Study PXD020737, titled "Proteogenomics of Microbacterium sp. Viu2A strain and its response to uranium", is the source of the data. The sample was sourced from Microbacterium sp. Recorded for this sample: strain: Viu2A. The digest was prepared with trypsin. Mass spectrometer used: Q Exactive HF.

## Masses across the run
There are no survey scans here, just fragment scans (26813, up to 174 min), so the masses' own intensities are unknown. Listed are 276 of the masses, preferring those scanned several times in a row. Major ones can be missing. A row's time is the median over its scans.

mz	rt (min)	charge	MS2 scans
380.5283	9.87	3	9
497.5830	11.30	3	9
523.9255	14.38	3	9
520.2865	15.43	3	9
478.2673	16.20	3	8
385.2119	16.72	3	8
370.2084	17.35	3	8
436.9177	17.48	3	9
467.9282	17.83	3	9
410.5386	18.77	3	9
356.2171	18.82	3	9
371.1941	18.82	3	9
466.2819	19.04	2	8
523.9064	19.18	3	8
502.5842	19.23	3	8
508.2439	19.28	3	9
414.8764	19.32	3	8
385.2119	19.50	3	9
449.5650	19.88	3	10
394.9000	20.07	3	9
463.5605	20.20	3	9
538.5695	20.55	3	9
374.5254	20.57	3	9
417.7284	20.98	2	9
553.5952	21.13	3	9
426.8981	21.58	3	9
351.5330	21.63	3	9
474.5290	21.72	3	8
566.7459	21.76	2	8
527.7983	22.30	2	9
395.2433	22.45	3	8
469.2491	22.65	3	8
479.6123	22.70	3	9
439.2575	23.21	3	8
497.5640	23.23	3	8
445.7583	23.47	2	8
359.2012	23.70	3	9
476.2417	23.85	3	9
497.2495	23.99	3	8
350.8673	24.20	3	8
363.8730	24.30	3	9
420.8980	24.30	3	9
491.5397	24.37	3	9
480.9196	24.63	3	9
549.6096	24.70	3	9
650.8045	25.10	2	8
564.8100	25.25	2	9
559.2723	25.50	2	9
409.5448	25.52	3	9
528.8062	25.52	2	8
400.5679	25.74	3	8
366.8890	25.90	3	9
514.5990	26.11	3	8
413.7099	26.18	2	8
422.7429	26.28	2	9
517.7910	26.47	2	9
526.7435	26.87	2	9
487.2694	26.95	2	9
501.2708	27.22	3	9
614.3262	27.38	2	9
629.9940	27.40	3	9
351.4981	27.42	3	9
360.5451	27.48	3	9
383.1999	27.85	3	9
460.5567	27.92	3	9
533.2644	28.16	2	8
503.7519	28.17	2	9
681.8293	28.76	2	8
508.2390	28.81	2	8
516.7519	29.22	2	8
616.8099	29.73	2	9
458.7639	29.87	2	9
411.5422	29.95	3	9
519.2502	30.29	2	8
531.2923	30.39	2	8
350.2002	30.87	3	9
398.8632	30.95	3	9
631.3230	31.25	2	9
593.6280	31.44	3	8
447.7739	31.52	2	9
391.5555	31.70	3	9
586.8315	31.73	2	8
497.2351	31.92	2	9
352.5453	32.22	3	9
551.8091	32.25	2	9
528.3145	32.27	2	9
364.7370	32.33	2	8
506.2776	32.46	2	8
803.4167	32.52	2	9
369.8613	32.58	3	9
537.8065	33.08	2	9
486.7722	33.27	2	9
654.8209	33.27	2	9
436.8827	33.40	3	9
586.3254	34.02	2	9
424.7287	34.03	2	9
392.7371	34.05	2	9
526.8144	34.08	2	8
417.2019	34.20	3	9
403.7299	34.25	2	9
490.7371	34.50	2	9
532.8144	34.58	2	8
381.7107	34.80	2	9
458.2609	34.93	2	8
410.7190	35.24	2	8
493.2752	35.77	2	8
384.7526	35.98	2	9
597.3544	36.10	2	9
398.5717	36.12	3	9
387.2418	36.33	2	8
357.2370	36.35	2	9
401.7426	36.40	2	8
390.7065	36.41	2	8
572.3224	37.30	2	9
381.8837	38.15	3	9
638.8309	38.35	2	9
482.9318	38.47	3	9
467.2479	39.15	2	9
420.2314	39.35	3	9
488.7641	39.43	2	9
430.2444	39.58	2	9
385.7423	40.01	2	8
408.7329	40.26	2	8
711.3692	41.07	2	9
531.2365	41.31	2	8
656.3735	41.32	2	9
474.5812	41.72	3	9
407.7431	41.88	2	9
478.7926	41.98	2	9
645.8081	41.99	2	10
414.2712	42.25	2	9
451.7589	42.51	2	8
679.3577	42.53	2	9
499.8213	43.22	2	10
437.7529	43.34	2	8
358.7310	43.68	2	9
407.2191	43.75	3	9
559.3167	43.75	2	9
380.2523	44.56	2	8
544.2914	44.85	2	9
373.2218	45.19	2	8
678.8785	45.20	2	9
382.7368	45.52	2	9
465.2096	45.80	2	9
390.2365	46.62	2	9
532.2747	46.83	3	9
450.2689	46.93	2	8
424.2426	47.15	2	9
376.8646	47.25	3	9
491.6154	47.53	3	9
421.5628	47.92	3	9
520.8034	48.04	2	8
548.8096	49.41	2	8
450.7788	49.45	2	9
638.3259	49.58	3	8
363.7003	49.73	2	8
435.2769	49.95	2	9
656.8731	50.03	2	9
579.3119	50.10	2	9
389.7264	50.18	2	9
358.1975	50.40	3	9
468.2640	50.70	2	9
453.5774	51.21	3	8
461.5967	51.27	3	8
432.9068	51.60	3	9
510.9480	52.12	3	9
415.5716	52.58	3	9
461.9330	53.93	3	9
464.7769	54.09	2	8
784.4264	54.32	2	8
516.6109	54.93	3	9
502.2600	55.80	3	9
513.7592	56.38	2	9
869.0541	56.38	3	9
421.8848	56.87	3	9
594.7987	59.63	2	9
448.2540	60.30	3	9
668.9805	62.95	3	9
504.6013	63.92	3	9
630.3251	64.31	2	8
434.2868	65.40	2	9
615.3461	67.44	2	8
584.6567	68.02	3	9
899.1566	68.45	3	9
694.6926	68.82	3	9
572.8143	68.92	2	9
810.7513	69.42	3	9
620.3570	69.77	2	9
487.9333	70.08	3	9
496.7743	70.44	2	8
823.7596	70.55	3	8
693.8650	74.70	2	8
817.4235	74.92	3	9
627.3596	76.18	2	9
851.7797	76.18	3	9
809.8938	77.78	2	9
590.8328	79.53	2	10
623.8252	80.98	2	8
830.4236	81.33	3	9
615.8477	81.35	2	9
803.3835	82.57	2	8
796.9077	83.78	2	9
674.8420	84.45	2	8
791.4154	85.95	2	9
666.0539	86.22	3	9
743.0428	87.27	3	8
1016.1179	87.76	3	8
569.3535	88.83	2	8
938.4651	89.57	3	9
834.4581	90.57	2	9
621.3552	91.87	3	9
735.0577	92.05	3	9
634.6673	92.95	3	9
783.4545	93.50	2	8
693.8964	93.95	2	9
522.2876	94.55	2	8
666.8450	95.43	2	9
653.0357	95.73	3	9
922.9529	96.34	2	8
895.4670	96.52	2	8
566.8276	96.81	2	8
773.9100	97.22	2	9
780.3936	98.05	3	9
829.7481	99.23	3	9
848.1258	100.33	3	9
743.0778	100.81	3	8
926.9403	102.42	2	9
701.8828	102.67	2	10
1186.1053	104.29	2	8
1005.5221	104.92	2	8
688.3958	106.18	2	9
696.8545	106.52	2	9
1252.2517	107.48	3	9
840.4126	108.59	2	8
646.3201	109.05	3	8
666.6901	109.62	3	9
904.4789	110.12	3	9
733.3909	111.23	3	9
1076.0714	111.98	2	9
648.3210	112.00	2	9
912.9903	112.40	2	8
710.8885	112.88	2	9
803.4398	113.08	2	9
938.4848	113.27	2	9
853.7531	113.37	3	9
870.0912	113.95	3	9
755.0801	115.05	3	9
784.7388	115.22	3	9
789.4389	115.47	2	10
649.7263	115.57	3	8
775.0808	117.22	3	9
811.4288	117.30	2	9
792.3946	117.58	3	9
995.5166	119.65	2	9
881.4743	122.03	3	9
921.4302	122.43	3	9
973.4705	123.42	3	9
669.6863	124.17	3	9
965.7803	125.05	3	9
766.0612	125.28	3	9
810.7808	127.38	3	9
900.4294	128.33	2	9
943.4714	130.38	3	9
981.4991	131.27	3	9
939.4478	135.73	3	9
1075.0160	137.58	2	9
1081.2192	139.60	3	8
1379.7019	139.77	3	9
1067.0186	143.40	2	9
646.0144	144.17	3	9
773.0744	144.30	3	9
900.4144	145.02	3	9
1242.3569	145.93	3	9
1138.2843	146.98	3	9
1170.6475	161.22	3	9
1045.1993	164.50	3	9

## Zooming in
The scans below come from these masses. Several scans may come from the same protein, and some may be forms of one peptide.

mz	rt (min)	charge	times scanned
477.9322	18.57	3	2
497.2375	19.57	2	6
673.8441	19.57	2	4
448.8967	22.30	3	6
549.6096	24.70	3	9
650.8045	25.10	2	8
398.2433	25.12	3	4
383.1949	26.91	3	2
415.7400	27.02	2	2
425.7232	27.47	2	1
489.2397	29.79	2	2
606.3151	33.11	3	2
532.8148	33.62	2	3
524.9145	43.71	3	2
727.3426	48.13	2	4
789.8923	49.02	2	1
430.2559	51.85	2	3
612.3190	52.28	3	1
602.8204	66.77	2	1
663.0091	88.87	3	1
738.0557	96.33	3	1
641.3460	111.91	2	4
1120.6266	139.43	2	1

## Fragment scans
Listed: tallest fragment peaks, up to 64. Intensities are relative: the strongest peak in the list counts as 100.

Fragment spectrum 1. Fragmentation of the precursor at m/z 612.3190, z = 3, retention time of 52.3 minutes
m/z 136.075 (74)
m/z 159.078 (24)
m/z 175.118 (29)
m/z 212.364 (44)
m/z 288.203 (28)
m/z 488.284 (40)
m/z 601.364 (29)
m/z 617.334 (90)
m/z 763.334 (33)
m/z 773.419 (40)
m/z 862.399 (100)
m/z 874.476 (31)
Assigned peaks:
Y immonium	136.075
internal TG	159.078
y1	175.118
y6	617.334
b7	763.334
y8	773.419
b8	862.399
y9	874.476
Ranking: {"SRPYGDSVVTGVGTINGR": 0.90}

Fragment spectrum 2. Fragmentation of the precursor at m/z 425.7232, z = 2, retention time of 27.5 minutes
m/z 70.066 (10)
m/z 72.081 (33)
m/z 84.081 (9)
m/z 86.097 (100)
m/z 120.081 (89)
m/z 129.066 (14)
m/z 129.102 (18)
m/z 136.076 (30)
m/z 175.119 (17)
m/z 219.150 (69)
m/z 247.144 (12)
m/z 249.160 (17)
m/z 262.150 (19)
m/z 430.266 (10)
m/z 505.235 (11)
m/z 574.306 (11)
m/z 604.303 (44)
Assigned peaks:
V immonium	72.081
F immonium	120.081
y1	175.119
a2	219.150
b2	247.144
y2	262.150
y4	505.235
y5	604.303
Ranking: {"FVVQDSR": 0.98}

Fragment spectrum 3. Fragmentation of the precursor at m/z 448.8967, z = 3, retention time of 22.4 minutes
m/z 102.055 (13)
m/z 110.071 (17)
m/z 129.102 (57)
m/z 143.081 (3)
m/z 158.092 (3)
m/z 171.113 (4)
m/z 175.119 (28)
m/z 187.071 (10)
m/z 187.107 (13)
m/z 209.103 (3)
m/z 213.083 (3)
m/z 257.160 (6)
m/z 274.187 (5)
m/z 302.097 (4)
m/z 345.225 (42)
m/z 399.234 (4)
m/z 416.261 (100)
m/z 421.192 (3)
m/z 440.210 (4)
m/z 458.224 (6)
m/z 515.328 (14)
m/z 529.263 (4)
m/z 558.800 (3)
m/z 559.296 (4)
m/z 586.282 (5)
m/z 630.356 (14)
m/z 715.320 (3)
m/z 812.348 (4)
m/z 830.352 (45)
Assigned peaks:
E immonium	102.055
internal AA	143.081
y1-NH3	158.092
internal VA	171.113
y1	175.119
internal GE	187.071
y2-NH3	257.160
y2	274.187
internal GED	302.097
y3	345.225
y4-NH3	399.234
y4	416.261
b4-H2O	440.210
b4	458.224
y5	515.328
b5	529.263
b6	586.282
y6	630.356
b7	715.320
b8-H2O	812.348
b8	830.352
Ranking: {"KAEEAGEDVAAVR": 0.99}

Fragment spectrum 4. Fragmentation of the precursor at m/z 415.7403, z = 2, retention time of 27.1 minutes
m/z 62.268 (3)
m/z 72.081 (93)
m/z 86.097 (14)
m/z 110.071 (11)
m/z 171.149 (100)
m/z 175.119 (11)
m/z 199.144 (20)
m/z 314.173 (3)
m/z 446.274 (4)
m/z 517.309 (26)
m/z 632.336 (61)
Assigned peaks:
V immonium	72.081
L/I immonium	86.097
a2	171.149
y1	175.119
b2	199.144
b3	314.173
y4	446.274
y5	517.309
y6	632.336
Ranking: {"VVDAGTLR": 0.99}

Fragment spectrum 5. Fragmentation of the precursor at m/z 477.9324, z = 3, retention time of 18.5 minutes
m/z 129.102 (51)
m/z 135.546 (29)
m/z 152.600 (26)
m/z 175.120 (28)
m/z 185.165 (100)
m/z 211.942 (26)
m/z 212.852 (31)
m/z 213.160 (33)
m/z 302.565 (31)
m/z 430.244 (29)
Assigned peaks:
y1	175.120
a2	185.165
b2	213.160
y4	430.244
Ranking: {"IVEYANRRPSAR": 0.90}

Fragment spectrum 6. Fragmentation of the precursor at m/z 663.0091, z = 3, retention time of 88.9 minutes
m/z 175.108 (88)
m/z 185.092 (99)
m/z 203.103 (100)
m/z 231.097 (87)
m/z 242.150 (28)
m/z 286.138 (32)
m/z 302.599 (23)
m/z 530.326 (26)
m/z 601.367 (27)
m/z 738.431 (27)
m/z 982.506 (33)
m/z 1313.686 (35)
Assigned peaks:
a2	175.108
b2-H2O	185.092
b2	203.103
internal TE	231.097
internal LQ	242.150
b3-H2O	286.138
y6	530.326
y7	601.367
y8	738.431
y10	982.506
y13	1313.686
Ranking: {"TTTELQAFLDEHAGAGVVK": 0.90}

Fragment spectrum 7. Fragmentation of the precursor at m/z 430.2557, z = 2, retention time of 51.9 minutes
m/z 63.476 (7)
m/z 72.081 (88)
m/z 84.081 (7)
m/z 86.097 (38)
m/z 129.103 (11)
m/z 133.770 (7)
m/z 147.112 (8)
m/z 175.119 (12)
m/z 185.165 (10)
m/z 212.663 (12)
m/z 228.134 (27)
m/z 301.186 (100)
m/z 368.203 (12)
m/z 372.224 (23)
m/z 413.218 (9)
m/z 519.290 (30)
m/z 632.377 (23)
Assigned peaks:
V immonium	72.081
K-NH3 immonium	84.081
L/I immonium	86.097
y1-H2O	129.103
y1	147.112
b3	228.134
y3	301.186
y4	372.224
y5	519.290
y6	632.377
Ranking: {"AGVLFAPGK": 0.99}

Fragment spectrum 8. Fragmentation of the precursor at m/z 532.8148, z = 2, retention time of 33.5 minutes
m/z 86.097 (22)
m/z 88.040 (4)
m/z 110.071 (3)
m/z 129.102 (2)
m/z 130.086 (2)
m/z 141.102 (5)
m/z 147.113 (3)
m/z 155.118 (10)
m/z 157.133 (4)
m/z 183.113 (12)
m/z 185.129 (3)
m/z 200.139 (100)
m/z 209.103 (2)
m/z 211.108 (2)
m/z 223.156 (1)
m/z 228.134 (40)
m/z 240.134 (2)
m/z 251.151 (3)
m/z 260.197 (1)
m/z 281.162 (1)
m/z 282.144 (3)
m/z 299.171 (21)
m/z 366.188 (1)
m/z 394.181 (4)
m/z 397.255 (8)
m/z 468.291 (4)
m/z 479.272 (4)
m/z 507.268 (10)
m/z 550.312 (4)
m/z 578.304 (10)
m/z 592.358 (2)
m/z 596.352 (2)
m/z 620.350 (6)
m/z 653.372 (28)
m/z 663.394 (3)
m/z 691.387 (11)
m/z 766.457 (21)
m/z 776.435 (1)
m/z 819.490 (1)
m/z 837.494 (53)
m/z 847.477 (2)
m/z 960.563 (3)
Assigned peaks:
L/I immonium	86.097
H immonium	110.071
y1-H2O	129.102
y1-NH3	130.086
y1	147.113
internal IA-CO	157.133
internal IA	185.129
a2	200.139
internal AH	209.103
b2-NH3	211.108
internal HI-CO	223.156
b2	228.134
internal HI	251.151
y2	260.197
b3-H2O	281.162
b3-NH3	282.144
b3	299.171
internal GQAH	394.181
y3	397.255
y4	468.291
y5	596.352
y6	653.372
y7	766.457
y8	837.494
Ranking: {"NIALGQAHIK": 0.99}

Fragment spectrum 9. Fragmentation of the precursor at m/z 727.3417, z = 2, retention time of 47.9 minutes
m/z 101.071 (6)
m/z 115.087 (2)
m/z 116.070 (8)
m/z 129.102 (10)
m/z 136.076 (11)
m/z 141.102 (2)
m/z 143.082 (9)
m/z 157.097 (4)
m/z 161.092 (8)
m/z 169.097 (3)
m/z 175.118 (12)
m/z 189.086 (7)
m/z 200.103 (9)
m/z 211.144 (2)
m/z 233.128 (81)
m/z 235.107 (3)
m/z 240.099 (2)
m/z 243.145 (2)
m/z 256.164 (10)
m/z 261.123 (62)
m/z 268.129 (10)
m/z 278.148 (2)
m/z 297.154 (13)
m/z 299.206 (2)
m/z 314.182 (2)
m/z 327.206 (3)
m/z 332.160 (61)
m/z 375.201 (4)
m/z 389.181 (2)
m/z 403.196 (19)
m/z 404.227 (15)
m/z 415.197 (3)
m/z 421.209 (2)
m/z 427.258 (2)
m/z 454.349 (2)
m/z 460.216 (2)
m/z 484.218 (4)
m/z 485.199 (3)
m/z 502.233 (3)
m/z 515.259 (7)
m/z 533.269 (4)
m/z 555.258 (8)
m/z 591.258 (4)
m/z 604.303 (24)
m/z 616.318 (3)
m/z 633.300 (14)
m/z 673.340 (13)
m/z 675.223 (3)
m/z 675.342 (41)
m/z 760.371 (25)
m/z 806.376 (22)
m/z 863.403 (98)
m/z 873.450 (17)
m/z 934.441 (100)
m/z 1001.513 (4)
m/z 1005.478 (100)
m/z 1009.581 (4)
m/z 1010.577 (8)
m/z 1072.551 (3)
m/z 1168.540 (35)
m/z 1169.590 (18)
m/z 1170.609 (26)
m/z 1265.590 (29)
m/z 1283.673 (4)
Assigned peaks:
internal AA-CO	115.087
Y immonium	136.076
internal AA	143.082
a2	161.092
y1	175.118
b2	189.086
internal AAG	200.103
internal PY-CO	233.128
internal YA	235.107
internal PY	261.123
b3-H2O	268.129
internal PYA	332.160
internal PYAA	403.196
y4	404.227
internal PYAAG	460.216
b5-H2O	502.233
y5-H2O	515.259
y5	533.269
internal PYAAGM	591.258
y6	604.303
y13^2	633.300
y7	675.342
y8	806.376
y9	863.403
y10	934.441
y11	1005.478
y12	1168.540
y13	1265.590
Ranking: {"STPYAAGMAAESAAR": 0.99}

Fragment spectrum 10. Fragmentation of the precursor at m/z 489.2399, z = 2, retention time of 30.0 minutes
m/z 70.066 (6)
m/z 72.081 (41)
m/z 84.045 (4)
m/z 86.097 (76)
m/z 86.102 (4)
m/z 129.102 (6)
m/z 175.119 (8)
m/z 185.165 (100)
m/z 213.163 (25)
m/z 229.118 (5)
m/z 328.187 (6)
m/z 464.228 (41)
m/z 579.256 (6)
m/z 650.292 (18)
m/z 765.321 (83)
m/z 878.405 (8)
Assigned peaks:
V immonium	72.081
L/I immonium	86.097
y1	175.119
a2	185.165
b2	213.163
internal ID	229.118
b3	328.187
y4	464.228
y5	579.256
y6	650.292
y7	765.321
y8	878.405
Ranking: {"VIDADTGMR": 0.99}

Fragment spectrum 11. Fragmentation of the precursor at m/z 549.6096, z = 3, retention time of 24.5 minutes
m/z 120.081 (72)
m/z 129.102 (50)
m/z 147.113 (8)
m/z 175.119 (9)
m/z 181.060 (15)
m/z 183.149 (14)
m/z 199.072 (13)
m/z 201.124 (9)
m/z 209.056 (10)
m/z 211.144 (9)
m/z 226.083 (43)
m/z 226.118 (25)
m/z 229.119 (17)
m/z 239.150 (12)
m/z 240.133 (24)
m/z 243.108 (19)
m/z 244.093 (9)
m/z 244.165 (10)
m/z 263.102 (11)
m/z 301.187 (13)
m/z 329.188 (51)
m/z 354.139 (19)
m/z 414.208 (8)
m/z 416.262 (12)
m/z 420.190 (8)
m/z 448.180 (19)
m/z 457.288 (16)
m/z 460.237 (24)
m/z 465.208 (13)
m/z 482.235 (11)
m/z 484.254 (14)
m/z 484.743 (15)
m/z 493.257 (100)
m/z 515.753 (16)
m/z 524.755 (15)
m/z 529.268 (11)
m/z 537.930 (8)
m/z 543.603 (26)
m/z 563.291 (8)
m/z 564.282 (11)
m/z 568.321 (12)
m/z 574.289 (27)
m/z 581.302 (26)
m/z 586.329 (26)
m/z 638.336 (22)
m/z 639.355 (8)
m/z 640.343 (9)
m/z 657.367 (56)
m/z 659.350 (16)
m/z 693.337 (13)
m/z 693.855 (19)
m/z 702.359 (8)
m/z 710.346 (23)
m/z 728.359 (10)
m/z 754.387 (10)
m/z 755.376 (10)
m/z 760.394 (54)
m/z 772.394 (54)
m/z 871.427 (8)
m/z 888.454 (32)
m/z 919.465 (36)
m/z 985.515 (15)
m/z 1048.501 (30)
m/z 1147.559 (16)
Assigned peaks:
F immonium	120.081
y1-H2O	129.102
y1	147.113
internal VE-CO	201.124
b2-H2O	226.083
internal VE	229.119
internal NQ	243.108
b2	244.093
y2	244.165
internal FD	263.102
y3	301.187
y6^2	329.188
b3-H2O	354.139
internal AERG	414.208
y4	457.288
y8^2	460.237
b4-H2O	482.235
y9-H2O^2	515.753
y9^2	524.755
parent-H2O^3	543.603
y5-H2O	568.321
y10^2	574.289
b5-H2O	581.302
y5	586.329
y11^2	638.336
y6-H2O	639.355
y6-NH3	640.343
y6	657.367
y12-NH3^2	693.855
y12^2	702.359
b6-H2O	710.346
b6	728.359
y7-H2O	754.387
y7-NH3	755.376
y7	772.394
y8	919.465
y9	1048.501
y10	1147.559
Ranking: {"ENQKVEFDAERGPK": 0.99}

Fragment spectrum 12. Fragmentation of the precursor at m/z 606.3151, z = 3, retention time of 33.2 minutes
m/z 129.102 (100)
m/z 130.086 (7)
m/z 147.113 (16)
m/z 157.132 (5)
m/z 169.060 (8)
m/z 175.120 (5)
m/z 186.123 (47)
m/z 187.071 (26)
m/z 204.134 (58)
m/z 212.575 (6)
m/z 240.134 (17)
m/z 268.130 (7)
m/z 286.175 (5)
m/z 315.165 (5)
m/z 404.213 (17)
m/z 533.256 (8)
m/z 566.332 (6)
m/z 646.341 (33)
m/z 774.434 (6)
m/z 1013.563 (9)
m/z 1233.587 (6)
Assigned peaks:
y1-H2O	129.102
y1-NH3	130.086
y1	147.113
b2-H2O	169.060
y2-H2O	186.123
b2	187.071
y2	204.134
b3-H2O	268.130
y3-H2O	315.165
y4	404.213
y5	533.256
b6-H2O	566.332
y6	646.341
y7	774.434
y11	1233.587
Ranking: {"EGVGKLTDNEKLEAEGK": 0.99}

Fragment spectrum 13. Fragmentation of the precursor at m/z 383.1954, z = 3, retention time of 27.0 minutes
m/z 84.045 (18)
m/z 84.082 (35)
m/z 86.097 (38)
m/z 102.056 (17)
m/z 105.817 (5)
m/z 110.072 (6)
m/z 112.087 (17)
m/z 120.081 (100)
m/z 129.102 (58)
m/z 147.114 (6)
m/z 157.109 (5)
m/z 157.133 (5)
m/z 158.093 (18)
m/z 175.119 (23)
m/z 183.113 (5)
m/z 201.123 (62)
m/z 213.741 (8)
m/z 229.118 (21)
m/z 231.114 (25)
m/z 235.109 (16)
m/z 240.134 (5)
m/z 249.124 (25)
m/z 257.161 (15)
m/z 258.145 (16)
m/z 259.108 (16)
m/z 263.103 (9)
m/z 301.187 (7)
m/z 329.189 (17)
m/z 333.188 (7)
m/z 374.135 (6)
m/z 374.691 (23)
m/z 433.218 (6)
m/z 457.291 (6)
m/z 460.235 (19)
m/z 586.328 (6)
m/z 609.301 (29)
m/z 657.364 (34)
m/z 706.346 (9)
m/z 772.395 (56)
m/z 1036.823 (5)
Relative to scan 11, this peptide measures about 499.24 Da lighter. The peaks in common include scan 11's y1, y3, y4, y5, y6, y6^2, y7 and y8^2. Moved by the same mass: scan 11's b6 to 229.118 (b2 here).
Assigned peaks:
E-H2O immonium	84.045
K-NH3 immonium	84.082
E immonium	102.056
R-NH3 immonium	112.087
F immonium	120.081
y1-H2O	129.102
y1	147.114
a2	201.123
b2	229.118
internal FD-CO	235.109
internal FD	263.103
y3	301.187
y6^2	329.189
y4	457.291
y8^2	460.235
y5	586.328
y6	657.364
y7	772.395
Ranking: {"VEFDAERGPK": 0.99}

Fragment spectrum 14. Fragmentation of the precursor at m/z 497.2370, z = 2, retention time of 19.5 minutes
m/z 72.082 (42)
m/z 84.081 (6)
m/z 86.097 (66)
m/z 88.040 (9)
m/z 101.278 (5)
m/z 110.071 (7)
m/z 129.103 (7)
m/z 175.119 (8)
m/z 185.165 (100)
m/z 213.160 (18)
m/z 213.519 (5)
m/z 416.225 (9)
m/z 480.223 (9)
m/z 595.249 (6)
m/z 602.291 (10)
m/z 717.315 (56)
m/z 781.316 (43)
Against scan 10, the neutral mass is about 15.99 Da heavier. The peaks in common include that scan's b2 and y1. Moved by the same mass: scan 10's y4 to 480.223, y5 to 595.249, y7 to 781.316.
Assigned peaks:
V immonium	72.082
L/I immonium	86.097
D immonium	88.040
y1	175.119
a2	185.165
b2	213.160
y4-CH4SO	416.225
y4	480.223
y5	595.249
y6-CH4SO	602.291
y7-CH4SO	717.315
y7	781.316
Ranking: {"VIDADTGM(+15.99)R": 0.99}

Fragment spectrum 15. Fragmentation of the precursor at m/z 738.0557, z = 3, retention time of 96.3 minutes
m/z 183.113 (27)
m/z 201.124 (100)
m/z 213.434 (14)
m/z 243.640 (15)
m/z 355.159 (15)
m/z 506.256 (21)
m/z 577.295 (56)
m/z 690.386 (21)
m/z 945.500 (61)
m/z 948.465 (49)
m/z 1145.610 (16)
Assigned peaks:
a2	201.124
b4-H2O	355.159
y4	506.256
y5	577.295
y6	690.386
y8	948.465
Ranking: {"EVSGVLSAHALSIEELATETR": 0.60, "something unlisted": 0.40}

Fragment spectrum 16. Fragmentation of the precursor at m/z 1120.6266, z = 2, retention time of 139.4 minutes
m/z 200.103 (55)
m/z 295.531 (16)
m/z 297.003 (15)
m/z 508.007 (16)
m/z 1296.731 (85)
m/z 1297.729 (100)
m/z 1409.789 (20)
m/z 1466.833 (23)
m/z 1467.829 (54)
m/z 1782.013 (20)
Assigned peaks:
b2	200.103
y11	1296.731
y11 13C	1297.729
y12	1409.789
y13	1466.833
Ranking: {"AQLFASGVGLPWALEAQQLLK": 0.60, "something unlisted": 0.40}

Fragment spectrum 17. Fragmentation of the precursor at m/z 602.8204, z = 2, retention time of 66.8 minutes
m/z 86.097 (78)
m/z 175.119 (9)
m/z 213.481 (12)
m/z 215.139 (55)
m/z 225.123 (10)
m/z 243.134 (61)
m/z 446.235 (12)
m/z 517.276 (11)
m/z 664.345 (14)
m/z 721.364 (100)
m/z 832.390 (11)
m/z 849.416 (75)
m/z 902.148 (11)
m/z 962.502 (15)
Assigned peaks:
L/I immonium	86.097
y1	175.119
a2	215.139
b2-H2O	225.123
b2	243.134
y4	446.235
y5	517.276
y6	664.345
y7	721.364
y8-NH3	832.390
y8	849.416
y9	962.502
Ranking: {"ELIQGFAAAER": 0.99}

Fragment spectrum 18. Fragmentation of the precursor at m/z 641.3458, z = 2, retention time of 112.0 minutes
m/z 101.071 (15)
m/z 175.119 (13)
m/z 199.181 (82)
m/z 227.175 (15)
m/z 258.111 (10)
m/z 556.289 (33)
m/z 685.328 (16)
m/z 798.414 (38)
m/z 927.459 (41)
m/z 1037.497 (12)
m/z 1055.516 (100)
Assigned peaks:
Q immonium	101.071
y1	175.119
a2	199.181
b2	227.175
y4	556.289
y5	685.328
y6	798.414
y7	927.459
y8-H2O	1037.497
y8	1055.516
Ranking: {"IIQELESFFR": 0.99}

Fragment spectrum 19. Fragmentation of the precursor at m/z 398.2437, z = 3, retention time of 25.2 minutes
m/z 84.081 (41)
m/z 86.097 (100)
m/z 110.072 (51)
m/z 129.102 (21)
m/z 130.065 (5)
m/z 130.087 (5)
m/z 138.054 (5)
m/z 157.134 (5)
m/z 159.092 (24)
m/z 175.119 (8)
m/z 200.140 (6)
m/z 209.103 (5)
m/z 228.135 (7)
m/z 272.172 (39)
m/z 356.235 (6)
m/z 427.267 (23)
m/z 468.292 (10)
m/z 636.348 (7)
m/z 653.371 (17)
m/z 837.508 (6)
Relative to scan 8, this peptide measures about 128.09 Da heavier. The peaks in common include that scan's y4, y6 and y8. Shifted by that mass: scan 8's b2 to 356.235 (b3 here), b3 to 427.267 (b4 here).
Assigned peaks:
K-NH3 immonium	84.081
L/I immonium	86.097
H immonium	110.072
y1-H2O	129.102
y1-NH3	130.087
internal NI-CO	200.140
internal AH	209.103
internal NI	228.135
b3	356.235
b4	427.267
y4	468.292
y6-NH3	636.348
y6	653.371
y8	837.508
Ranking: {"KNIALGQAHIK": 0.90}

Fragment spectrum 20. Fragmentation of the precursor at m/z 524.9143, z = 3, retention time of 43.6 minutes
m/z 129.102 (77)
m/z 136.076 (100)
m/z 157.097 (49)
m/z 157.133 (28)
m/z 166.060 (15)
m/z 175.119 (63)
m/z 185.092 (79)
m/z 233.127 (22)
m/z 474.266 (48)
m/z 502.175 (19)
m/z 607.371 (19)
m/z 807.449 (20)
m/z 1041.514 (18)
Assigned peaks:
Y immonium	136.076
a2	157.097
y1	175.119
b2	185.092
y4	474.266
internal PSSDD	502.175
y9	1041.514
Ranking: {"SPYPSSDDIHAVER": 0.90}

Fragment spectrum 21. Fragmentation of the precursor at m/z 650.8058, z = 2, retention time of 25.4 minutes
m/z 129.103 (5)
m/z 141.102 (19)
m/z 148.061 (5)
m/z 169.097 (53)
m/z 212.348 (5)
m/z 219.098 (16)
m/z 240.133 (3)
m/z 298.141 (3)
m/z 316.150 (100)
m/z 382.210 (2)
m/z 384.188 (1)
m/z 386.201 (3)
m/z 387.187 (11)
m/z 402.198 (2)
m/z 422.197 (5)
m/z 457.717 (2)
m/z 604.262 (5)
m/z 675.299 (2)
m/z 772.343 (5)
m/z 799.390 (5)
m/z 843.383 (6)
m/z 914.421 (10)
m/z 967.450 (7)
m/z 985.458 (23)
Assigned peaks:
internal PA-CO	141.102
y1	148.061
internal PA	169.097
y2	219.098
internal PAA	240.133
b3-NH3	298.141
y3	316.150
internal PAAAA	382.210
b4-H2O	384.188
y4	387.187
b4	402.198
b9^2	422.197
b10^2	457.717
b6	604.262
b8	772.343
b9	843.383
b10	914.421
b11-H2O	967.450
b11	985.458
Ranking: {"DAKSDSPAAAAPAE": 0.99}

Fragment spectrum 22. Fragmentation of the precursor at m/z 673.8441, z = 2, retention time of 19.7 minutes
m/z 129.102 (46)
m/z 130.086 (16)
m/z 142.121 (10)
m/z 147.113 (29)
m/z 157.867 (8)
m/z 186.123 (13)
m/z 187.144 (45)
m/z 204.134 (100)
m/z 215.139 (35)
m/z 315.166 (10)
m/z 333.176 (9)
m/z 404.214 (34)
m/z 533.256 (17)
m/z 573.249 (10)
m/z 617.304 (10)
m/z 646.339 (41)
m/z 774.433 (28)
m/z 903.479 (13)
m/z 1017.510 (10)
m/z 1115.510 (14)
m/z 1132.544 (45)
Against scan 12, this peptide measures about 470.25 Da lighter. The peaks in common include that scan's y1, y2, y4, y5, y6 and y7.
Assigned peaks:
y1-H2O	129.102
y1-NH3	130.086
y1	147.113
y2-H2O	186.123
a2	187.144
y2	204.134
b2	215.139
y3-H2O	315.166
y3	333.176
y4	404.214
y5	533.256
b5	573.249
y11^2	617.304
y6	646.339
y7	774.433
y8	903.479
y9	1017.510
y10-NH3	1115.510
y10	1132.544
Ranking: {"LTDNEKLEAEGK": 0.99}

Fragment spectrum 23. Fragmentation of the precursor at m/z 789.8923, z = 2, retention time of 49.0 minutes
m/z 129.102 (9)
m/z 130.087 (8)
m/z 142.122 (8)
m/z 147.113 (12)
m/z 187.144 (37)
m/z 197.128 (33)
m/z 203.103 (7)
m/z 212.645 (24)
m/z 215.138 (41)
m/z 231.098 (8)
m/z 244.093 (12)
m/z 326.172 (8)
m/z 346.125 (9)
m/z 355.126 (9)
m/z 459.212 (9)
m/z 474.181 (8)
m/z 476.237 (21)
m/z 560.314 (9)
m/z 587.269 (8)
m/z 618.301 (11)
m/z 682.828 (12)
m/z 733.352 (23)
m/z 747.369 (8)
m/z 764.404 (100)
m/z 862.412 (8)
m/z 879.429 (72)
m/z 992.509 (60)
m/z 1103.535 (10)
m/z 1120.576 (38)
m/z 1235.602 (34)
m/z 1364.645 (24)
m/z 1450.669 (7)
Assigned peaks:
y1-H2O	129.102
y1-NH3	130.087
y1	147.113
a2	187.144
b2-H2O	197.128
internal TE-CO	203.103
b2	215.138
internal TE	231.098
internal DQ	244.093
b3-H2O	326.172
internal TED	346.125
b4	459.212
internal TEDQ	474.181
y4	560.314
b5	587.269
y10^2	618.301
y11^2	682.828
y12^2	733.352
y6-NH3	747.369
y6	764.404
y7-NH3	862.412
y7	879.429
y8	992.509
y9-NH3	1103.535
y9	1120.576
y10	1235.602
y11	1364.645
Ranking: {"LTEDQLDGFRQEK": 0.99}

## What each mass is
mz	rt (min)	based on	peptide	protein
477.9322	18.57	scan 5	IVEYANRRPSAR	gdhA
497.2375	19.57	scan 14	VIDADTGM(+15.99)R	[acyl-carrier-protein] S-malonyltransferase (A0A4Y4B8K9)
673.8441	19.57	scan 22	LTDNEKLEAEGK	CsbD family protein (A0ACD4B4J5)
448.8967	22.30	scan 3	KAEEAGEDVAAVR	Acyl-CoA carboxylase subunit beta (A0AAJ5VDB9)
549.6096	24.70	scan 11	ENQKVEFDAERGPK	Cold-shock protein (A0ACD4B760)
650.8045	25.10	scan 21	DAKSDSPAAAAPAE	infC
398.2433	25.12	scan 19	KNIALGQAHIK	rpsK
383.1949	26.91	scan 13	VEFDAERGPK	Cold-shock protein (A0ACD4B760)
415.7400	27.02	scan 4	VVDAGTLR	N-acetyltransferase domain-containing protein (A0A4Y4BBH0)
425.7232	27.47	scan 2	FVVQDSR	IclR family transcriptional regulator (A0AAD3X1U8)
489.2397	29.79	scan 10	VIDADTGMR	[acyl-carrier-protein] S-malonyltransferase (A0A4Y4B8K9)
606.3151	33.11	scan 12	EGVGKLTDNEKLEAEGK	CsbD family protein (A0ACD4B4J5)
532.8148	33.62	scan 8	NIALGQAHIK	rpsK
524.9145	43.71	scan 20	SPYPSSDDIHAVER	Beta-glucosidase (A0AAD3X0G4)
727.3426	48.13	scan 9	STPYAAGMAAESAAR	rpsK
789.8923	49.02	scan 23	LTEDQLDGFRQEK	aceE
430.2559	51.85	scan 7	AGVLFAPGK	gdhA
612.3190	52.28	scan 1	SRPYGDSVVTGVGTINGR	Acyl-CoA carboxylase subunit beta (A0AAJ5VDB9)
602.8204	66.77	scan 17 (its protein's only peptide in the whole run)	ELIQGFAAAER	ybeY (rests on one peptide)
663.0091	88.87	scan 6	TTTELQAFLDEHAGAGVVK	purK
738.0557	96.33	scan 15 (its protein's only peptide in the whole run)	EVSGVLSAHALSIEELATETR (uncertain)	Amino acid-binding ACT protein (A0ACD4B5G4), if the peptide is right (rests on one peptide)
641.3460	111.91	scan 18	IIQELESFFR	aceE
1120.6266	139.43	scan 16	AQLFASGVGLPWALEAQQLLK (uncertain)	aceE, if the peptide is right

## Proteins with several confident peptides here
- Scans 1 and 3: 2 peptides of Acyl-CoA carboxylase subunit beta (PWF71_05670, A0AAJ5VDB9, Microbacterium maritypicum). These scans cover residues 79-96 and 460-472 of its 532 residues.
- Scans 5 and 7: 2 peptides of NADP-specific glutamate dehydrogenase (gdhA, A0ACD4B3I3, Microbacterium maritypicum). These scans cover residues 300-311 and 370-378 of its 456 residues.
- Scans 8, 9 and 19: 3 peptides of 30S ribosomal protein S11 (rpsK, A0ACD4B3U1, Microbacterium maritypicum). These scans cover residues 17-27 and 61-75 of its 132 residues.
- Scans 11 and 13: 2 peptides of Cold-shock protein (NMQ05_01590, A0ACD4B760, Microbacterium maritypicum). These scans cover residues 44-57 of its 67 residues.
- Scans 12 and 22: 2 peptides of CsbD family protein (NMQ05_15320, A0ACD4B4J5, Microbacterium maritypicum). These scans cover residues 20-36 of its 68 residues.
- Scans 18 and 23: 2 peptides of Pyruvate dehydrogenase (Acetyl-transferring), homodimeric type (aceE, A0ACD4BAR4, Microbacterium maritypicum). These scans cover residues 164-176 and 283-292 of its 908 residues. Scan 16 may belong here too.